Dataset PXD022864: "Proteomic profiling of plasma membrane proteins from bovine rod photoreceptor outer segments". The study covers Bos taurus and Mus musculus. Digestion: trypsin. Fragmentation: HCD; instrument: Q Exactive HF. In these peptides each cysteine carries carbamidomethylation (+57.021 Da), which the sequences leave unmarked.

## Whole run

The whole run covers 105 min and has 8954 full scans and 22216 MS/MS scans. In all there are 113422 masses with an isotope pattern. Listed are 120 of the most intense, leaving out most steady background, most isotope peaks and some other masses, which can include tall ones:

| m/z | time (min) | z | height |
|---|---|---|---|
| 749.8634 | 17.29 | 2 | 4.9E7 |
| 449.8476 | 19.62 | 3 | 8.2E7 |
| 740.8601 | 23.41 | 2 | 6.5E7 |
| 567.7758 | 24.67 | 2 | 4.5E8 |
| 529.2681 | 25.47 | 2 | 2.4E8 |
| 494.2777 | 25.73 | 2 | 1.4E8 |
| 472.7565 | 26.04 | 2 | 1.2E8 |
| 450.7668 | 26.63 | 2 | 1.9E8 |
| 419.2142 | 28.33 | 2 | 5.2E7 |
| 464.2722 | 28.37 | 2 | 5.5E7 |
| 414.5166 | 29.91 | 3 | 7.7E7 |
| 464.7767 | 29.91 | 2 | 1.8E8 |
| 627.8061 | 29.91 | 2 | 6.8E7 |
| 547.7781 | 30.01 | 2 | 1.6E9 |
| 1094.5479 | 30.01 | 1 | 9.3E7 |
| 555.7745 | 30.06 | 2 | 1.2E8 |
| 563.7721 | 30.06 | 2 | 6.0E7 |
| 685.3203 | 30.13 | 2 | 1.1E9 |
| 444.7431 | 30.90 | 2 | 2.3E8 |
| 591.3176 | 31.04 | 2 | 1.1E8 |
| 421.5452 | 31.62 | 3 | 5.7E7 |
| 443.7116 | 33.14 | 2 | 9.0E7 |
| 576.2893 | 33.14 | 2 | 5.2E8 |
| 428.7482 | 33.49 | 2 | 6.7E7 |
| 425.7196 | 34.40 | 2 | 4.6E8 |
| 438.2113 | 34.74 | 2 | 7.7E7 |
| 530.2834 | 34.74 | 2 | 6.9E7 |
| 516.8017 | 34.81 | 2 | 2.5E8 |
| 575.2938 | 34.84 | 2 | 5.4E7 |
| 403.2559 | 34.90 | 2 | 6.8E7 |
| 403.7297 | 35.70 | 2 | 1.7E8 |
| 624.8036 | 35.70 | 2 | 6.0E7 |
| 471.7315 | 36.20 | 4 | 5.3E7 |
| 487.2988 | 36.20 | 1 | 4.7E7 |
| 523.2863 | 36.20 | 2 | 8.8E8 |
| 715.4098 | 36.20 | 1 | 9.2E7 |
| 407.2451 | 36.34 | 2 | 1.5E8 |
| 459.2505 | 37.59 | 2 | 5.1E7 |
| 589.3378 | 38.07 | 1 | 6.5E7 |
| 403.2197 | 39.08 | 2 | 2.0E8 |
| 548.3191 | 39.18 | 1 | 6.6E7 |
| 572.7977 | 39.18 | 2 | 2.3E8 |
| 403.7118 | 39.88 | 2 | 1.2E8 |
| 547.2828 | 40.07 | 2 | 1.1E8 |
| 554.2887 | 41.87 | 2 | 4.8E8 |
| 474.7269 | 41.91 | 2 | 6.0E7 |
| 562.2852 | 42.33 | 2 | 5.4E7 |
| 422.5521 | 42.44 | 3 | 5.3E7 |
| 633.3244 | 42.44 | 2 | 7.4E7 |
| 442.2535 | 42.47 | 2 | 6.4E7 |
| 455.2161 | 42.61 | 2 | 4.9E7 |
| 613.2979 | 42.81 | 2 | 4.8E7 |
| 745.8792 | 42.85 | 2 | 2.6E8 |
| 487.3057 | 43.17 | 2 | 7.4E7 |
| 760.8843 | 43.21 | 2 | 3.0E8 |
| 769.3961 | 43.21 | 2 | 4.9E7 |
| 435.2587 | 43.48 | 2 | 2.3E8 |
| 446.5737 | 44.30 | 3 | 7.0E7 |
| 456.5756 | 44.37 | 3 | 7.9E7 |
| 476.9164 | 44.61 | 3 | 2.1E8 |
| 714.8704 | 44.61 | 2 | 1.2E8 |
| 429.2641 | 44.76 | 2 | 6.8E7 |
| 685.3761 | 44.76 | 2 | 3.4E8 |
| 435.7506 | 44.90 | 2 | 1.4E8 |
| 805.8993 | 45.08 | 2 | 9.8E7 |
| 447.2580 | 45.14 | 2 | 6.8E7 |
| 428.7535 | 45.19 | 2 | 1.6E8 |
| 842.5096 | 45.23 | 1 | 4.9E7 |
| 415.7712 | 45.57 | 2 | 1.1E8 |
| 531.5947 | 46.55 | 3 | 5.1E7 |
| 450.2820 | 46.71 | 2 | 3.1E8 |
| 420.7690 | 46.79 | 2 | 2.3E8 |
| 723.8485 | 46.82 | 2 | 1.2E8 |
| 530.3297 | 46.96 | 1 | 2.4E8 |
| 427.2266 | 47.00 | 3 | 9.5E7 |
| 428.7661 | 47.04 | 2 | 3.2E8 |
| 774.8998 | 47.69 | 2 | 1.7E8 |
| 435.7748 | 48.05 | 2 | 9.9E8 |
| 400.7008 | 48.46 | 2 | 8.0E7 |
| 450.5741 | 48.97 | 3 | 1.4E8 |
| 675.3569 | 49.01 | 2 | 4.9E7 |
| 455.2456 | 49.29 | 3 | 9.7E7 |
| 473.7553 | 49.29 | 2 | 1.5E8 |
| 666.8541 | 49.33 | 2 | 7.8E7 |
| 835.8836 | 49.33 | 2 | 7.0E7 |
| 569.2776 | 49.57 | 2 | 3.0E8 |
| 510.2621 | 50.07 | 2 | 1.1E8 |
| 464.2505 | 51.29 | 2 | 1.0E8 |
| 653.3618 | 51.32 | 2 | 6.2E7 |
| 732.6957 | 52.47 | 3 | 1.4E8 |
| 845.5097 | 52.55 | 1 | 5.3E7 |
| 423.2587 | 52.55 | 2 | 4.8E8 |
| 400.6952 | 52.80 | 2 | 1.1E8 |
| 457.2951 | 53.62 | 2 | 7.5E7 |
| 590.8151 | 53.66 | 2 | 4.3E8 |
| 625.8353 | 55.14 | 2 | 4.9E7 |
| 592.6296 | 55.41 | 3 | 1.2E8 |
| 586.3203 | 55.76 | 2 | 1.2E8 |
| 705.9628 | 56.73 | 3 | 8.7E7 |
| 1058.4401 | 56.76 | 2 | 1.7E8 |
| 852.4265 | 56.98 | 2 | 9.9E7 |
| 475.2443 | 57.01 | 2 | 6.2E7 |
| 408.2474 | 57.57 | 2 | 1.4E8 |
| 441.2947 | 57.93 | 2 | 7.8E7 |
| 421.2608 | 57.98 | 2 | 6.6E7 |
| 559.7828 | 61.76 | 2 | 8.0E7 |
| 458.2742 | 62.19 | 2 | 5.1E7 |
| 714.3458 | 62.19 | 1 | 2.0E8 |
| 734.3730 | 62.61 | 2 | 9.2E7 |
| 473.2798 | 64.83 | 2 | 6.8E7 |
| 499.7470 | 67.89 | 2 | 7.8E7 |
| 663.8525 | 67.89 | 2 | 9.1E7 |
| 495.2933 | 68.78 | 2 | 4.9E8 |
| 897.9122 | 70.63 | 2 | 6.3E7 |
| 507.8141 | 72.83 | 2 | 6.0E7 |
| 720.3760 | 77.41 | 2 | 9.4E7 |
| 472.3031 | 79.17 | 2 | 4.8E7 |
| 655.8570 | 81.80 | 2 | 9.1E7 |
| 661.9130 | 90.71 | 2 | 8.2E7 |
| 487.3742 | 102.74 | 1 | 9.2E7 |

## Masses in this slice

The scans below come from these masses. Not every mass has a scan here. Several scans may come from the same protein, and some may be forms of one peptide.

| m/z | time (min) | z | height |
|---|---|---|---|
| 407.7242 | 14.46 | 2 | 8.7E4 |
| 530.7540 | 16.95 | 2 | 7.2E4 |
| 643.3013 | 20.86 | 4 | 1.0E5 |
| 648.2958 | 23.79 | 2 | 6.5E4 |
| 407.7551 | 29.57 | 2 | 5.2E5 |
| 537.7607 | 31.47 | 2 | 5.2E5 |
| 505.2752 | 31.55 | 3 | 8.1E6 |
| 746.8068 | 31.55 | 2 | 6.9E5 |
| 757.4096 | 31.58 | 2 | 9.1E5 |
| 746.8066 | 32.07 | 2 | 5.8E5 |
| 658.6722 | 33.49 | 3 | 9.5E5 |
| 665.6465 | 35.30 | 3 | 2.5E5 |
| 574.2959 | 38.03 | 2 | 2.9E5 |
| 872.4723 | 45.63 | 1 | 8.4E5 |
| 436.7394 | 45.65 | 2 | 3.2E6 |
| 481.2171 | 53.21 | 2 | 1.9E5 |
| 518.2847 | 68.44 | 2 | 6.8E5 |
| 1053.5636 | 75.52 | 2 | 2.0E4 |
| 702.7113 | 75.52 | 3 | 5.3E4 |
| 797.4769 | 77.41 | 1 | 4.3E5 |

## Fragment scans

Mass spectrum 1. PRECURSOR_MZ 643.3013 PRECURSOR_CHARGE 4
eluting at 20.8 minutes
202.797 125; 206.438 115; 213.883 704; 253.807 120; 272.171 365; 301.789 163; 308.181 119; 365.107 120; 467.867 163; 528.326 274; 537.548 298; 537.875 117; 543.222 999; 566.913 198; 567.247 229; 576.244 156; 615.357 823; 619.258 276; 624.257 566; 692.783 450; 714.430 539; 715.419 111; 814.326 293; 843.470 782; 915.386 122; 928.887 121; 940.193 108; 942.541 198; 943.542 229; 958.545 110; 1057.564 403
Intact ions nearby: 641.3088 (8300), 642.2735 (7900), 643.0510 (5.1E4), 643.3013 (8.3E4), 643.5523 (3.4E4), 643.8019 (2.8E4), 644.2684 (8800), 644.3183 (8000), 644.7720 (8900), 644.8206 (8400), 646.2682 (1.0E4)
ID: NREETGRCEDHQDVEVSQKPR selected as M+1 (confidence 90%)
From: LBH domain containing 1 (Lbhd1, A0A087WPA0)
Annotated peaks: 272.171 (y2) | 308.181 (y5^2) | 528.326 (y4) | 543.222 (b13^3) | 576.244 (b14^3) | 615.357 (y5) | 619.258 (b15^3) | 624.257 (b10^2) | 692.783 (b11^2) | 714.430 (y6) | 814.326 (b13^2) | 843.470 (y7) | 942.541 (y8) | 943.542 (y8 13C) | 1057.564 (y9)

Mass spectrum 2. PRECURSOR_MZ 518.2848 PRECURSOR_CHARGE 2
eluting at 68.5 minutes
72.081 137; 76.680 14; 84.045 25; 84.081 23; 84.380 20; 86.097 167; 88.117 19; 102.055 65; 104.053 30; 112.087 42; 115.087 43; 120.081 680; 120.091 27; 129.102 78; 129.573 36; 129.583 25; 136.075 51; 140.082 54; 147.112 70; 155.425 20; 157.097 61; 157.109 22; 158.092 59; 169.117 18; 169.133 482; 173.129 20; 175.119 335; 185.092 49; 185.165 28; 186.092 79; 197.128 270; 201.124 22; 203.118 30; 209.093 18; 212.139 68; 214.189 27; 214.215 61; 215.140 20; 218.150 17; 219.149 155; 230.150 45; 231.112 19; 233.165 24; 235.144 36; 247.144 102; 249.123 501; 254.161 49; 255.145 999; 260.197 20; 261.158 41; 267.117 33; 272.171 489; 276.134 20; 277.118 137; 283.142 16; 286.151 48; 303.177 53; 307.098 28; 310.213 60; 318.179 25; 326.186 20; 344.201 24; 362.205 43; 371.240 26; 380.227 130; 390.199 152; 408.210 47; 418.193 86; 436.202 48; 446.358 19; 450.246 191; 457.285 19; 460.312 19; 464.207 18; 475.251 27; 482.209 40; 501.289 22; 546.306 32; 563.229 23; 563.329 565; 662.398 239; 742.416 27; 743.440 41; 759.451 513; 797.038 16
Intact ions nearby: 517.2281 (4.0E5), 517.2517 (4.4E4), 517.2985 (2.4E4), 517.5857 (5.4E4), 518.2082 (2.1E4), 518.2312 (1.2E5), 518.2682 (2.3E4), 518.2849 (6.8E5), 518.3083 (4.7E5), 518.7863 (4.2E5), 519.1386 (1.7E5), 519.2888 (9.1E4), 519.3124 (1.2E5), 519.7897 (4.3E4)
ID: FEPVLFQR (confidence 99%)
From: ATP-sensitive inward rectifier potassium channel 14 (Kcnj14, Q8JZN3)
Annotated peaks: 72.081 (V immonium) | 84.045 (E-H2O immonium) | 86.097 (L/I immonium) | 102.055 (E immonium) | 112.087 (R-NH3 immonium) | 120.081 (F immonium) | 157.109 (y1-H2O) | 158.092 (y1-NH3) | 169.133 (internal PV-CO) | 175.119 (y1) | 197.128 (internal PV) | 233.165 (internal LF-CO) | 249.123 (a2) | 261.158 (internal LF) | 276.134 (internal FQ) | 277.118 (b2) | 286.151 (y2-NH3) | 303.177 (y2) | 310.213 (internal PVL) | 380.227 (y6^2) | 450.246 (y3) | 546.306 (y4-NH3) | 563.329 (y4) | 662.398 (y5) | 759.451 (y6)

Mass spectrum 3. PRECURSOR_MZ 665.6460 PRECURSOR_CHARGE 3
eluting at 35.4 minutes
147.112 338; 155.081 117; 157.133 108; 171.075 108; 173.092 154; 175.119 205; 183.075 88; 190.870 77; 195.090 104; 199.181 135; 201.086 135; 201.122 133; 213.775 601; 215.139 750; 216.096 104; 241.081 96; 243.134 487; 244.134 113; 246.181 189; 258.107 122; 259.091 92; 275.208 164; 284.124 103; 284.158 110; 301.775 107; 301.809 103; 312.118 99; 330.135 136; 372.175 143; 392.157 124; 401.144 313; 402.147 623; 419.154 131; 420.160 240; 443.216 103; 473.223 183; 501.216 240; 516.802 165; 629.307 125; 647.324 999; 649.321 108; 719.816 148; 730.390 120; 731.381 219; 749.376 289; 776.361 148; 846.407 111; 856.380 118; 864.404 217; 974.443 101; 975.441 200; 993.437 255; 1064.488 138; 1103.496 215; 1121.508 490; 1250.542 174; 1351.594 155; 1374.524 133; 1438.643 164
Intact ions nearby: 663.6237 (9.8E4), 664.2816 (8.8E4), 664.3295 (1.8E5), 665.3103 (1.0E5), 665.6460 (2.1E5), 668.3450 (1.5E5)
ID: LEEALSTEGAEDTGNSDKK selected as M+1 (confidence 99%)
From: Protein phosphatase 1G (Ppm1g, Q61074)
Annotated peaks: 147.112 (y1) | 173.092 (internal EA-CO) | 183.075 (internal EA-H2O) | 201.086 (internal EA) | 201.122 (internal LS) | 215.139 (a2) | 241.081 (internal EE-H2O) | 243.134 (b2) | 258.107 (internal EGA) | 259.091 (internal EE) | 275.208 (y2) | 372.175 (b3) | 443.216 (b4) | 719.816 (y14^2) | 731.381 (y7-H2O) | 749.376 (y7) | 776.361 (y15^2) | 846.407 (y8-H2O) | 864.404 (y8) | 975.441 (y9-H2O) | 993.437 (y9) | 1064.488 (y10) | 1103.496 (y11-H2O) | 1121.508 (y11) | 1250.542 (y12) | 1351.594 (y13) | 1438.643 (y14)

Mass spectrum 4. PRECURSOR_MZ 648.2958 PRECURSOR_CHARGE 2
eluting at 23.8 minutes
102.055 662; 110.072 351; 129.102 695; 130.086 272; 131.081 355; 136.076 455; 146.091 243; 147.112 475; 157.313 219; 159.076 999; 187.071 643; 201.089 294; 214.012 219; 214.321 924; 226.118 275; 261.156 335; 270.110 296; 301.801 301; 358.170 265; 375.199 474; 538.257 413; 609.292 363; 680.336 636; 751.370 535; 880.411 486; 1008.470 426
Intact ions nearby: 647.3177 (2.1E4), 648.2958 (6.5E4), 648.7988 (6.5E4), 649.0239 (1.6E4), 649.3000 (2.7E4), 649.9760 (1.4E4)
ID: TGEGAEAAAYNNK (confidence 99%)
From: Leucine-rich repeat, immunoglobulin-like domain and transmembrane domain-containing protein 1 (Lrit1, Q8K099)
Annotated peaks: 102.055 (E immonium) | 129.102 (y1-H2O) | 130.086 (y1-NH3) | 131.081 (a2) | 136.076 (Y immonium) | 147.112 (y1) | 159.076 (b2) | 187.071 (internal GE) | 261.156 (y2) | 270.110 (b3-H2O) | 358.170 (y3-NH3) | 375.199 (y3) | 538.257 (y4) | 609.292 (y5) | 680.336 (y6) | 751.370 (y7) | 880.411 (y8) | 1008.470 (y10)

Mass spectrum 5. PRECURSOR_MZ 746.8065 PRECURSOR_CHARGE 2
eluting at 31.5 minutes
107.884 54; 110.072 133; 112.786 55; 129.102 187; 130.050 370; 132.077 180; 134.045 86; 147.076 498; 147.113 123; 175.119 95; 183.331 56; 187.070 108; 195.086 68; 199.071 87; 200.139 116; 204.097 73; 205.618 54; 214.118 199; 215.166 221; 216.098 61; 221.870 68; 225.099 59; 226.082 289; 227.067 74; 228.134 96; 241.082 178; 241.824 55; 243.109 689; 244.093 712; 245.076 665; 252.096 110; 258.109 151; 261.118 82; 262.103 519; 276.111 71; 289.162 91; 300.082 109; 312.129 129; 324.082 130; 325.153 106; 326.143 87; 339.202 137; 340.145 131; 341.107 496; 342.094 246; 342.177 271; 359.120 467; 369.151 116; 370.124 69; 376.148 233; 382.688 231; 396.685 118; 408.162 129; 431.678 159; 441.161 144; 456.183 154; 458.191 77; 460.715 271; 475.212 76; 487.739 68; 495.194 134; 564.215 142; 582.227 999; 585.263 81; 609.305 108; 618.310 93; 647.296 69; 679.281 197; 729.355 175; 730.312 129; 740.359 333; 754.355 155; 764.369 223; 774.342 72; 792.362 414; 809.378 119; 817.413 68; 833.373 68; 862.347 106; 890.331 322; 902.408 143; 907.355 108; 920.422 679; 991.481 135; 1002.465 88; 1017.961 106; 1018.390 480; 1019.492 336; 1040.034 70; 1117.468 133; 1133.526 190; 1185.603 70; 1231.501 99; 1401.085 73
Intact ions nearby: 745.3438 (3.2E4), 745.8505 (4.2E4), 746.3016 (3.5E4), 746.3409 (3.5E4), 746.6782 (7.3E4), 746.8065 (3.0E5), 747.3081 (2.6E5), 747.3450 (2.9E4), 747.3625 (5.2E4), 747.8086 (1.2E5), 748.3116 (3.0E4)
ID: SSHGSGS(+79.97)PLQVNQD (confidence 95%)
From: LBH domain containing 1 (Lbhd1, A0A087WPA0)
Annotated peaks: 110.072 (H immonium) | 134.045 (y1) | 147.076 (a2) | 195.086 (internal HG) | 200.139 (internal QV-CO) | 214.118 (internal VN) | 225.099 (internal SH) | 228.134 (internal QV) | 243.109 (internal NQ) | 244.093 (y2-H2O) | 245.076 (y2-NH3) | 262.103 (y2) | 312.129 (b3) | 339.202 (internal PLQ) | 340.145 (b8-H3PO4^2) | 342.177 (internal QVN) | 359.120 (y3-NH3) | 369.151 (b4) | 376.148 (y3) | 396.685 (b9-H3PO4^2) | 456.183 (b5) | 458.191 (y4-NH3) | 460.715 (b10-H3PO4^2) | 475.212 (y4) | 495.194 (b6-H2O) | 582.227 (b7-H3PO4) | 585.263 (y5-H2O) | 679.281 (b8-H3PO4) | 792.362 (b9-H3PO4) | 862.347 (a9) | 890.331 (b9) | 920.422 (b10-H3PO4) | 1018.390 (b10) | 1019.492 (b11-H3PO4) | 1117.468 (b11) | 1133.526 (b12-H3PO4) | 1231.501 (b12)

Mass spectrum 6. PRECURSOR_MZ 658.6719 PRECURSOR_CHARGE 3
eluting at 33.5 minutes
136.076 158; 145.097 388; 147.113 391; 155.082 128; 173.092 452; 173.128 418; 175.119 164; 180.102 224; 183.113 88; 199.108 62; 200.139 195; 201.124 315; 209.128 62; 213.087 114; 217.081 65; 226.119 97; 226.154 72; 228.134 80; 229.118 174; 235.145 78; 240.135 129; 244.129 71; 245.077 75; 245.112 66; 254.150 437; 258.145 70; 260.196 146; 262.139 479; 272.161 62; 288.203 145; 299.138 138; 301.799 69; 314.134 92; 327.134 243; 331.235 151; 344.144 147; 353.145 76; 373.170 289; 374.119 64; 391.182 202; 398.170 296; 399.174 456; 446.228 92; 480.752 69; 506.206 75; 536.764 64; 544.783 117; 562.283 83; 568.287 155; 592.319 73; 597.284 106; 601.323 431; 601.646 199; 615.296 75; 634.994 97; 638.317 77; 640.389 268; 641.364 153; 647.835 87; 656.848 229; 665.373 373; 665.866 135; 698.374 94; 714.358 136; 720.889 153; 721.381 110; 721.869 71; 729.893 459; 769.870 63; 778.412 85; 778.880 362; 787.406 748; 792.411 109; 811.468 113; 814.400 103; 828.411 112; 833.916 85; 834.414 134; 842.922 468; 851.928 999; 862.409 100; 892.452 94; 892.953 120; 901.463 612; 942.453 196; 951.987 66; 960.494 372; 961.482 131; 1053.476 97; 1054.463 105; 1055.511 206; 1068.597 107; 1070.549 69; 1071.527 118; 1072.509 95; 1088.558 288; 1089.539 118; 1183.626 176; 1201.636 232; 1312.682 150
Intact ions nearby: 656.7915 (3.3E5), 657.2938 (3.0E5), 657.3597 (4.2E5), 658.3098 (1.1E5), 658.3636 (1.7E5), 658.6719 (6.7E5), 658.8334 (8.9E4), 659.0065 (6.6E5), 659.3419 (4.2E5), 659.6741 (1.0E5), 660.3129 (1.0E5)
ID: unassigned

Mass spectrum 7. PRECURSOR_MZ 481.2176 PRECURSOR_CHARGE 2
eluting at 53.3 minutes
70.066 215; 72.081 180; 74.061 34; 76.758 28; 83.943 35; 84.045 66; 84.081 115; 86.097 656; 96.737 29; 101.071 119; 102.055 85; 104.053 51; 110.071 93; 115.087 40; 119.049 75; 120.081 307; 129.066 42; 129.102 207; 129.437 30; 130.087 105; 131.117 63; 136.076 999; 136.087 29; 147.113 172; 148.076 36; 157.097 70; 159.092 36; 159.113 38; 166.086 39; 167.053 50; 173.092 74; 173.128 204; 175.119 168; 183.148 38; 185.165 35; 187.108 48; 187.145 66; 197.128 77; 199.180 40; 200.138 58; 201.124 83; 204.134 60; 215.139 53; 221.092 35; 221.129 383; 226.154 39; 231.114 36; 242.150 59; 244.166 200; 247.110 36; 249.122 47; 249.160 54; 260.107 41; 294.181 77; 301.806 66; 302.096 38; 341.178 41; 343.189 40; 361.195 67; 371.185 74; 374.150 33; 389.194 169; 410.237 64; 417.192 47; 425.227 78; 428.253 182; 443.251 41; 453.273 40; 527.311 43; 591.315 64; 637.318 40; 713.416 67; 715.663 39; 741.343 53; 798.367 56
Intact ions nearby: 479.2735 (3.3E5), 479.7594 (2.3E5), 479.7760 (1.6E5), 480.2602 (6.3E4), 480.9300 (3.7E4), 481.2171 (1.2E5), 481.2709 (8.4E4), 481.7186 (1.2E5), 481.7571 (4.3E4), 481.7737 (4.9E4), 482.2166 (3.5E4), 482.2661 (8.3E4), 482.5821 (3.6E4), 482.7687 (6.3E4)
ID: YGGMQMFK (confidence 98%)
From: Nuclear receptor ROR-beta (Rorb, Q8R1B8)
Annotated peaks: 84.045 (Q-NH3 immonium) | 84.081 (K-NH3 immonium) | 101.071 (Q immonium) | 104.053 (M immonium) | 120.081 (F immonium) | 129.102 (y1-H2O) | 130.087 (y1-NH3) | 136.076 (Y immonium) | 147.113 (y1) | 221.092 (b2) | 260.107 (b3-H2O) | 294.181 (y2) | 374.150 (internal GGMQ) | 425.227 (y3) | 741.343 (y6) | 798.367 (y7)

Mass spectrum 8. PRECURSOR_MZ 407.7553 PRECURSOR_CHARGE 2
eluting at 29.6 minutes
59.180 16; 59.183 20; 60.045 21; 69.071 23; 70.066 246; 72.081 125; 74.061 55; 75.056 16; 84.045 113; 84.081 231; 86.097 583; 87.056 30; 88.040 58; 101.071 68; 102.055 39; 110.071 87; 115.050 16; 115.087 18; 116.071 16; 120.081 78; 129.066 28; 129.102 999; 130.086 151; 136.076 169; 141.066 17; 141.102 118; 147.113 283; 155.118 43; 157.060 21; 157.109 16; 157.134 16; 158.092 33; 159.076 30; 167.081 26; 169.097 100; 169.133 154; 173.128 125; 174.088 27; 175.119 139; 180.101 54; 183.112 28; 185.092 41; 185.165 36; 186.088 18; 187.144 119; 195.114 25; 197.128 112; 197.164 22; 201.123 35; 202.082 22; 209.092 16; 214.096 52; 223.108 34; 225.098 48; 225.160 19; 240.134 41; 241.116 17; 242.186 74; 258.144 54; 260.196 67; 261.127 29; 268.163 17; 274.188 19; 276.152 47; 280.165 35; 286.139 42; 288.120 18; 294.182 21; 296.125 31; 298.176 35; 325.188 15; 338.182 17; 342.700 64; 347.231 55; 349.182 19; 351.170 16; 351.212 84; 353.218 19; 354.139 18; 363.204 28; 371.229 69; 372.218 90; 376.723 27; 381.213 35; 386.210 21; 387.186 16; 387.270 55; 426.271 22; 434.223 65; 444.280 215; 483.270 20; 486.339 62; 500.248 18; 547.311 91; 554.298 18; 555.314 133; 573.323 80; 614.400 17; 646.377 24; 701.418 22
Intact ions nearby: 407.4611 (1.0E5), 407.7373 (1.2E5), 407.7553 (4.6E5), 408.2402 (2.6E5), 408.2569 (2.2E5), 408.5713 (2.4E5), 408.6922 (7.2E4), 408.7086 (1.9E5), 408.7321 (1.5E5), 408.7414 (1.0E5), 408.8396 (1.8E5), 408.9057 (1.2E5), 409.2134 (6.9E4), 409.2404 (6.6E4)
ID: LKEPSIK (confidence 50%) or LKEPSLK (confidence 50%)
From: a variant or close relative of Dynamin-1 (Dnm1, P39053)
Annotated peaks, taking the likeliest candidate: 60.045 (S immonium) | 70.066 (P immonium) | 84.045 (E-H2O immonium) | 84.081 (K-NH3 immonium) | 86.097 (L/I immonium) | 102.055 (E immonium) | 129.102 (y1-H2O) | 130.086 (y1-NH3) | 147.113 (y1) | 225.160 (b2-NH3) | 242.186 (b2) | 260.196 (y2) | 280.165 (internal PSI-H2O) | 298.176 (internal PSI) | 342.700 (y6-NH3^2) | 347.231 (y3) | 351.212 (y6^2) | 353.218 (b3-H2O) | 371.229 (b3) | 426.271 (y4-H2O) | 444.280 (y4) | 555.314 (b5) | 573.323 (y5) | 701.418 (y6)

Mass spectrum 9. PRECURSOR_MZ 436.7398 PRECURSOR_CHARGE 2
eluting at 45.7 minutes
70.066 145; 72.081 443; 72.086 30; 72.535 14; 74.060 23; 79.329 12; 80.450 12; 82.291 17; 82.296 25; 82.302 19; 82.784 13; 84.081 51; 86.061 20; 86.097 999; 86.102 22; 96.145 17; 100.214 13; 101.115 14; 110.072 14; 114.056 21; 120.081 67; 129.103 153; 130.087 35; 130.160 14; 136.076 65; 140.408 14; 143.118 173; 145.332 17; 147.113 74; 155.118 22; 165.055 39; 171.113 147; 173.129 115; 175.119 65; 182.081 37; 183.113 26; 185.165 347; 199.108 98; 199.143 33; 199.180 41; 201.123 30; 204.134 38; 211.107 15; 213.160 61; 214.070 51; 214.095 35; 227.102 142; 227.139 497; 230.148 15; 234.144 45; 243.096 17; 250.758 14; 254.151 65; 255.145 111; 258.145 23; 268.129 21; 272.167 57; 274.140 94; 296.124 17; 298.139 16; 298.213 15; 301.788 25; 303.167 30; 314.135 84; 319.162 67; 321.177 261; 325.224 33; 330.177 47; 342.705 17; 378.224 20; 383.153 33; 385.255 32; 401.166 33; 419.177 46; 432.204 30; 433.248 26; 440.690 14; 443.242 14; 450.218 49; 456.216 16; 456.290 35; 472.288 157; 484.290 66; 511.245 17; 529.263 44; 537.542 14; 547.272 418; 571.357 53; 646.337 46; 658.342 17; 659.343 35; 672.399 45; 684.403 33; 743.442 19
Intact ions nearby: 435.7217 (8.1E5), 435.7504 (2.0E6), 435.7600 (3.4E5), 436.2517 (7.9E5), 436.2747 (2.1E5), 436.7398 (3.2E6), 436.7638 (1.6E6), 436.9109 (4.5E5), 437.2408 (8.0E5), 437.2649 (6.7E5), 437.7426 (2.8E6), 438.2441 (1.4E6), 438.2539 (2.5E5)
ID: (+42.01)-ALVPESSK (confidence 99%)
From: LBH domain containing 1 (Lbhd1, A0A087WPA0)
Annotated peaks: 70.066 (P immonium) | 72.081 (V immonium) | 84.081 (K-NH3 immonium) | 86.061 (a1) | 86.097 (L/I immonium) | 114.056 (b1) | 129.103 (y1-H2O) | 130.087 (y1-NH3) | 147.113 (y1) | 185.165 (internal LV-CO) | 199.108 (internal PE-CO) | 199.143 (a2) | 213.160 (internal LV) | 227.102 (internal PE) | 227.139 (b2) | 234.144 (y2) | 274.140 (y5^2) | 296.124 (internal PES-H2O) | 298.213 (a3) | 303.167 (y3-H2O) | 314.135 (internal PES) | 321.177 (y3) | 401.166 (internal PESS) | 432.204 (y4-H2O) | 450.218 (y4) | 529.263 (y5-H2O) | 547.272 (y5) | 646.337 (y6)

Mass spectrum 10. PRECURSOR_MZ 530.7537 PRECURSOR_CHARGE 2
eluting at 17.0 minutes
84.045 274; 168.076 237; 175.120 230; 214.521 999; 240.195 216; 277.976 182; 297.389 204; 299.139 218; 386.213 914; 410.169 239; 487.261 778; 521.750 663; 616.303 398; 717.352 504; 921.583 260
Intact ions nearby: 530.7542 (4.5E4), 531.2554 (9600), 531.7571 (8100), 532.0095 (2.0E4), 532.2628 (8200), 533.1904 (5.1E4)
ID: QGSATETPGGR (confidence 99%)
From: LBH domain containing 1 (Lbhd1, A0A087WPA0)
Annotated peaks: 84.045 (E-H2O immonium) | 168.076 (b2-H2O) | 175.120 (y1) | 386.213 (y4) | 487.261 (y5) | 521.750 (precursor-H2O^2) | 616.303 (y6) | 717.352 (y7)

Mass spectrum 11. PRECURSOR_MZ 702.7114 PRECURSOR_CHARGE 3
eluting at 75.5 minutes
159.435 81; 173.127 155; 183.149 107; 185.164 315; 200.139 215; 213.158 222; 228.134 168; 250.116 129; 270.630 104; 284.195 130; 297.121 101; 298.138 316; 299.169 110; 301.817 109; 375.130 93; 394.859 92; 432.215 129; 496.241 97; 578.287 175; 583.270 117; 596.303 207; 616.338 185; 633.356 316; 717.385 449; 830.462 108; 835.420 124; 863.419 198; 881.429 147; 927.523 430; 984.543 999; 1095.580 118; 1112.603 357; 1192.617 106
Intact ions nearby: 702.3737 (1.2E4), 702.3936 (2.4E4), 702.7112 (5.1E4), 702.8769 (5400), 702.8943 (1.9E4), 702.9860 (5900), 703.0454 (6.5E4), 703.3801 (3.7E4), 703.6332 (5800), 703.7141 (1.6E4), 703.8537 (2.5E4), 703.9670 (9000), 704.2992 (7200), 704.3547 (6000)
ID: QVAPAEPTSIQGPLTALQER (confidence 99%)
From: Arrestin-C (Arr3, Q9EQP6)
Annotated peaks: 200.139 (a2) | 228.134 (b2) | 298.138 (internal PAE) | 299.169 (b3) | 432.215 (y3) | 496.241 (internal PAEPT) | 578.287 (b6-H2O) | 583.270 (internal PAEPTS) | 596.303 (b6) | 616.338 (y5) | 717.385 (y6) | 830.462 (y7) | 863.419 (b9-H2O) | 881.429 (b9) | 927.523 (y8) | 984.543 (y9) | 1095.580 (y10-NH3) | 1112.603 (y10)

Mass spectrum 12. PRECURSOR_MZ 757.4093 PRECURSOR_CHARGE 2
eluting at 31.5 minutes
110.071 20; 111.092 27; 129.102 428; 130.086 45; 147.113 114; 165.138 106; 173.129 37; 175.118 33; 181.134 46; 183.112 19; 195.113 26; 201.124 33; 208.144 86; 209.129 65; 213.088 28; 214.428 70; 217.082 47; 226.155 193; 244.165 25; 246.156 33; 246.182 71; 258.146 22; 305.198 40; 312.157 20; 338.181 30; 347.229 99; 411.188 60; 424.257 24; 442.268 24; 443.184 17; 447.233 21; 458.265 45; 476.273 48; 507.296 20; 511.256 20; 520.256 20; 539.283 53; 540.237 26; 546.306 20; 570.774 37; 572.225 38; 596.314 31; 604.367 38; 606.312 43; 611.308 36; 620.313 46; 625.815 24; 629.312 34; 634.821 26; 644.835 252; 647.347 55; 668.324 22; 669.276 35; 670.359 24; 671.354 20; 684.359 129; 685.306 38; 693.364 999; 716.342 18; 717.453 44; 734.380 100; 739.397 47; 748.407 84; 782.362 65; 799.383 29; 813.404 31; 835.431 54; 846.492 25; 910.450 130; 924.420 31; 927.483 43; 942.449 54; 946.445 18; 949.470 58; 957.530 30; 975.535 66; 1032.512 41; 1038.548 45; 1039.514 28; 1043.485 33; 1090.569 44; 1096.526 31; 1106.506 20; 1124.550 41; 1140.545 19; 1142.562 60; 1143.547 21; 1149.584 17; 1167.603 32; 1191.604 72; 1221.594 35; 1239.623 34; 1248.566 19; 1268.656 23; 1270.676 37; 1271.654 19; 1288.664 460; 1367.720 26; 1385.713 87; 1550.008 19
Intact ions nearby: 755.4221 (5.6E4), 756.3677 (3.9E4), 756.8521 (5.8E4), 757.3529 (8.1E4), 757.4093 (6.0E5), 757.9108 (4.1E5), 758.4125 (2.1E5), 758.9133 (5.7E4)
ID: KPPTDEELKETVK (confidence 99%)
From: Protein DEK (Dek, Q7TNV0)
Annotated peaks: 129.102 (y1-H2O) | 130.086 (y1-NH3) | 147.113 (y1) | 195.113 (internal PP) | 208.144 (b2-H2O) | 209.129 (b2-NH3) | 217.082 (internal TD) | 226.155 (b2) | 246.182 (y2) | 258.146 (internal KE) | 305.198 (b3-H2O) | 347.229 (y3) | 411.188 (internal PPTD) | 424.257 (b4) | 458.265 (y4-H2O) | 476.273 (y4) | 539.283 (b5) | 572.225 (internal PTDEE) | 596.314 (y10^2) | 604.367 (y5) | 625.815 (b11-H2O^2) | 634.821 (b11^2) | 644.835 (y11^2) | 668.324 (b6) | 669.276 (internal PPTDEE) | 684.359 (b12^2) | 685.306 (internal PTDEEL) | 693.364 (y12^2) | 717.453 (y6) | 748.407 (precursor-H2O^2) | 846.492 (y7) | 910.450 (b8) | 957.530 (y8-H2O) | 975.535 (y8) | 1038.548 (b9) | 1090.569 (y9) | 1149.584 (b10-H2O) | 1167.603 (b10) | 1191.604 (y10) | 1268.656 (b11) | 1271.654 (y11-NH3) | 1288.664 (y11) | 1367.720 (b12) | 1385.713 (y12)
Likely interfering peptide: LSSEM(+15.99)NTSTVNSAR, 2+, precursor 756.85. Ions: 175.118 (y1) | 201.124 (b2) | 246.156 (y2) | 447.233 (y4) | 647.347 (y6) | 734.380 (y7) | 835.431 (y8) | 949.470 (y9)

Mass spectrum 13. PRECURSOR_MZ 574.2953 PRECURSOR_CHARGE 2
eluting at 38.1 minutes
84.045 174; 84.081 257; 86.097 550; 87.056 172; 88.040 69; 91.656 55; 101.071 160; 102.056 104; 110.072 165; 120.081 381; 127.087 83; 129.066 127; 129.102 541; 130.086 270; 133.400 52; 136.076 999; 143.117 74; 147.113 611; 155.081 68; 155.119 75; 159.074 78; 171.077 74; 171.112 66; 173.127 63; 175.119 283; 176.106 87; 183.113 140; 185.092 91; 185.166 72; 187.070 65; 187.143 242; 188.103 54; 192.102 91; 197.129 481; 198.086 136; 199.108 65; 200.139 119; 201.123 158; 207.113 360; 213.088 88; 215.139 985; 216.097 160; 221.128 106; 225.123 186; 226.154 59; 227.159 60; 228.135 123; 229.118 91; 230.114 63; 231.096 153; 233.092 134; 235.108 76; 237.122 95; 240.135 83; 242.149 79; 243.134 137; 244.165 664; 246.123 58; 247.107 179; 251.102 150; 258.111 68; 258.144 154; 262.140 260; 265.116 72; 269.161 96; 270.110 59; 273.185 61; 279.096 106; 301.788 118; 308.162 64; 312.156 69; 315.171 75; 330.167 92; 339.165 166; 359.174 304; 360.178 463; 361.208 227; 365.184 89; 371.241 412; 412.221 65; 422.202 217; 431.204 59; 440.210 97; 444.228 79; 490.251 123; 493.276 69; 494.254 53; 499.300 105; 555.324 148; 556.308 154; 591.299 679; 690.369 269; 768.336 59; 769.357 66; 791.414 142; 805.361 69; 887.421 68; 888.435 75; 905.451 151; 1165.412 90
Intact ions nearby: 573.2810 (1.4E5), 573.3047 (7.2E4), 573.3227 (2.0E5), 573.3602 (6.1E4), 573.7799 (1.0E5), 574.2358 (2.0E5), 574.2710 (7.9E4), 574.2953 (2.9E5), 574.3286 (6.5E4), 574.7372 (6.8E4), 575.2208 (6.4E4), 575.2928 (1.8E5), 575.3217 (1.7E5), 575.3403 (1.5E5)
ID: ELNTVTEVDK (confidence 99%)
From: Prominin-1 (Prom1, O54990)
Annotated peaks: 84.045 (E-H2O immonium) | 84.081 (K-NH3 immonium) | 86.097 (L/I immonium) | 87.056 (N immonium) | 88.040 (D immonium) | 102.056 (a1) | 129.102 (y1-H2O) | 130.086 (y1-NH3) | 147.113 (y1) | 215.139 (a2) | 225.123 (b2-H2O) | 243.134 (b2) | 262.140 (y2) | 312.156 (internal VTE-H2O) | 330.167 (internal VTE) | 339.165 (b3-H2O) | 361.208 (y3) | 440.210 (b4-H2O) | 444.228 (y8-H2O^2) | 490.251 (y4) | 591.299 (y5) | 690.369 (y6) | 791.414 (y7) | 888.435 (y8-NH3) | 905.451 (y8)

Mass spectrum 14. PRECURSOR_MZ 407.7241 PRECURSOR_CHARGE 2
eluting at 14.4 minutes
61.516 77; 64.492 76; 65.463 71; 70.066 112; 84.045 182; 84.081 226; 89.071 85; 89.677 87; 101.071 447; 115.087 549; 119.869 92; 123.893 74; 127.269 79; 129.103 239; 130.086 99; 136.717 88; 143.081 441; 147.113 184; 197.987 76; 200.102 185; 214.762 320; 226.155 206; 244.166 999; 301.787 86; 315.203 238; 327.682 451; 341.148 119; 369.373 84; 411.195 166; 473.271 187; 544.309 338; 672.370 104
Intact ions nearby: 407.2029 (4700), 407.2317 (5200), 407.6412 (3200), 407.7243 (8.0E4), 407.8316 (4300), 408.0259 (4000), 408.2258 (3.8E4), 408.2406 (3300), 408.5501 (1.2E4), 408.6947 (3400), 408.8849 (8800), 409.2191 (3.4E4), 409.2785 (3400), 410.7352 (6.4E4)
ID: KQENAPK (confidence 45%) or something else (confidence 55%)
From: Coiled-coil domain containing 191 (CCDC191, E1BBW2, Bos taurus), if the peptide is right
Annotated peaks: 70.066 (P immonium) | 84.045 (E-H2O immonium) | 84.081 (K-NH3 immonium) | 101.071 (Q immonium) | 129.103 (y1-H2O) | 130.086 (y1-NH3) | 147.113 (y1) | 226.155 (y2-H2O) | 244.166 (y2) | 315.203 (y3)

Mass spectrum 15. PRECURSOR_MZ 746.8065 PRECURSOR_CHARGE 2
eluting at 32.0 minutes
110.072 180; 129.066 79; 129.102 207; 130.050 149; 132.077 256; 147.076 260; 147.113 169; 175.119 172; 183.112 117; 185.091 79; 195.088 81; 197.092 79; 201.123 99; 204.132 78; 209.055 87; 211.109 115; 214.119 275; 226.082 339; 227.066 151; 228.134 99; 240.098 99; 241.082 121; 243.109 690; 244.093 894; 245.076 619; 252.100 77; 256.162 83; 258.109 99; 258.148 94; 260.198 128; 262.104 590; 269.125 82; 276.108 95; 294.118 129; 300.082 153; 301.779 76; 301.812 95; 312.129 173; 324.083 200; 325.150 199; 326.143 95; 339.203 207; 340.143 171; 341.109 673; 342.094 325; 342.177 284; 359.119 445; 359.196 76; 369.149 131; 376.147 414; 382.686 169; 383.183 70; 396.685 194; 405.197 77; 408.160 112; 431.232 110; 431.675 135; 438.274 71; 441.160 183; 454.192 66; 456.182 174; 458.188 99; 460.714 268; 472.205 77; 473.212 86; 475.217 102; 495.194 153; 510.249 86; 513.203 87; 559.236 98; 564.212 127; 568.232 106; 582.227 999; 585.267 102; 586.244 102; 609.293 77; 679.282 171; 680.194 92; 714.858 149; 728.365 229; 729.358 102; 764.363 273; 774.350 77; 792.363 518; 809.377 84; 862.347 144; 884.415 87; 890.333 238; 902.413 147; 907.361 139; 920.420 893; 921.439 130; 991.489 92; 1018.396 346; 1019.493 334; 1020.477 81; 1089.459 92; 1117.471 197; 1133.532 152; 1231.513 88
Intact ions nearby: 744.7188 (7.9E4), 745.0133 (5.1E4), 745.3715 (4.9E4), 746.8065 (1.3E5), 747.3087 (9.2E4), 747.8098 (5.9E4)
Same precursor as scan 5 and at about the same time. Shared peaks include that scan's b5, b9, b10, b11, b12, y2, y3 and y4.
ID: SSHGSGS(+79.97)PLQVNQD (confidence 99%)
From: LBH domain containing 1 (Lbhd1, A0A087WPA0)
Annotated peaks: 110.072 (H immonium) | 147.076 (a2) | 195.088 (internal HG) | 214.119 (internal VN) | 228.134 (internal QV) | 243.109 (internal NQ) | 244.093 (y2-H2O) | 245.076 (y2-NH3) | 262.104 (y2) | 294.118 (b3-H2O) | 312.129 (b3) | 339.203 (internal PLQ) | 340.143 (b8-H3PO4^2) | 342.177 (internal QVN) | 359.119 (y3-NH3) | 369.149 (b4) | 376.147 (y3) | 396.685 (b9-H3PO4^2) | 456.182 (b5) | 458.188 (y4-NH3) | 460.714 (b10-H3PO4^2) | 475.217 (y4) | 495.194 (b6-H2O) | 510.249 (b11-H3PO4^2) | 513.203 (b6) | 559.236 (b11^2) | 582.227 (b7-H3PO4) | 585.267 (y5-H2O) | 586.244 (y5-NH3) | 679.282 (b8-H3PO4) | 680.194 (b7) | 792.363 (b9-H3PO4) | 862.347 (a9) | 890.333 (b9) | 920.420 (b10-H3PO4) | 1018.396 (b10) | 1019.493 (b11-H3PO4) | 1117.471 (b11) | 1133.532 (b12-H3PO4) | 1231.513 (b12)

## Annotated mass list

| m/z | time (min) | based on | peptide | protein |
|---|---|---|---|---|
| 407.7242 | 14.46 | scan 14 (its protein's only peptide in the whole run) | KQENAPK (only a guess) | CCDC191, if the peptide is right (rests on one peptide) |
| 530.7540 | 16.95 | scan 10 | QGSATETPGGR | Lbhd1 |
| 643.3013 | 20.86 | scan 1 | NREETGRCEDHQDVEVSQKPR selected as M+1 | Lbhd1 |
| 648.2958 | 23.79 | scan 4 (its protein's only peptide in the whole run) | TGEGAEAAAYNNK | Lrit1 (rests on one peptide) |
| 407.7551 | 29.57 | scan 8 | LKEPSIK (I or L uncertain) | a variant or close relative of Dnm1 |
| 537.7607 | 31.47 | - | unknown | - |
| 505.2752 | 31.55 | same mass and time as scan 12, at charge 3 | KPPTDEELKETVK | Dek |
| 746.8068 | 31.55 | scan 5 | SSHGSGS(+79.97)PLQVNQD | Lbhd1 |
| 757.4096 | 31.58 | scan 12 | KPPTDEELKETVK | Dek |
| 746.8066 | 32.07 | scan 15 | SSHGSGS(+79.97)PLQVNQD | Lbhd1 |
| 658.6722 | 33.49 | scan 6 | unknown | - |
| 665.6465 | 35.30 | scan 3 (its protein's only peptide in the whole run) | LEEALSTEGAEDTGNSDKK selected as M+1 | Ppm1g (rests on one peptide) |
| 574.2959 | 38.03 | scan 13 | ELNTVTEVDK | Prom1 |
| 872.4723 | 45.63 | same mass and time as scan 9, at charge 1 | (+42.01)-ALVPESSK | Lbhd1 |
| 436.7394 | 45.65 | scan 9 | (+42.01)-ALVPESSK | Lbhd1 |
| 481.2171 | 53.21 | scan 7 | YGGMQMFK | Rorb |
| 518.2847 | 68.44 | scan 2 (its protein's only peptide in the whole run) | FEPVLFQR | Kcnj14 (rests on one peptide) |
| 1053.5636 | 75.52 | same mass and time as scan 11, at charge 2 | QVAPAEPTSIQGPLTALQER | Arr3 |
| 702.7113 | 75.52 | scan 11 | QVAPAEPTSIQGPLTALQER | Arr3 |
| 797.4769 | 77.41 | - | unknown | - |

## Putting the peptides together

- Scans 1, 5, 9, 10 and 15: 4 peptides of LBH domain containing 1 (Lbhd1, A0A087WPA0). These scans cover residues 2-9, 36-56, 190-200 and 246-259 of its 259 residues.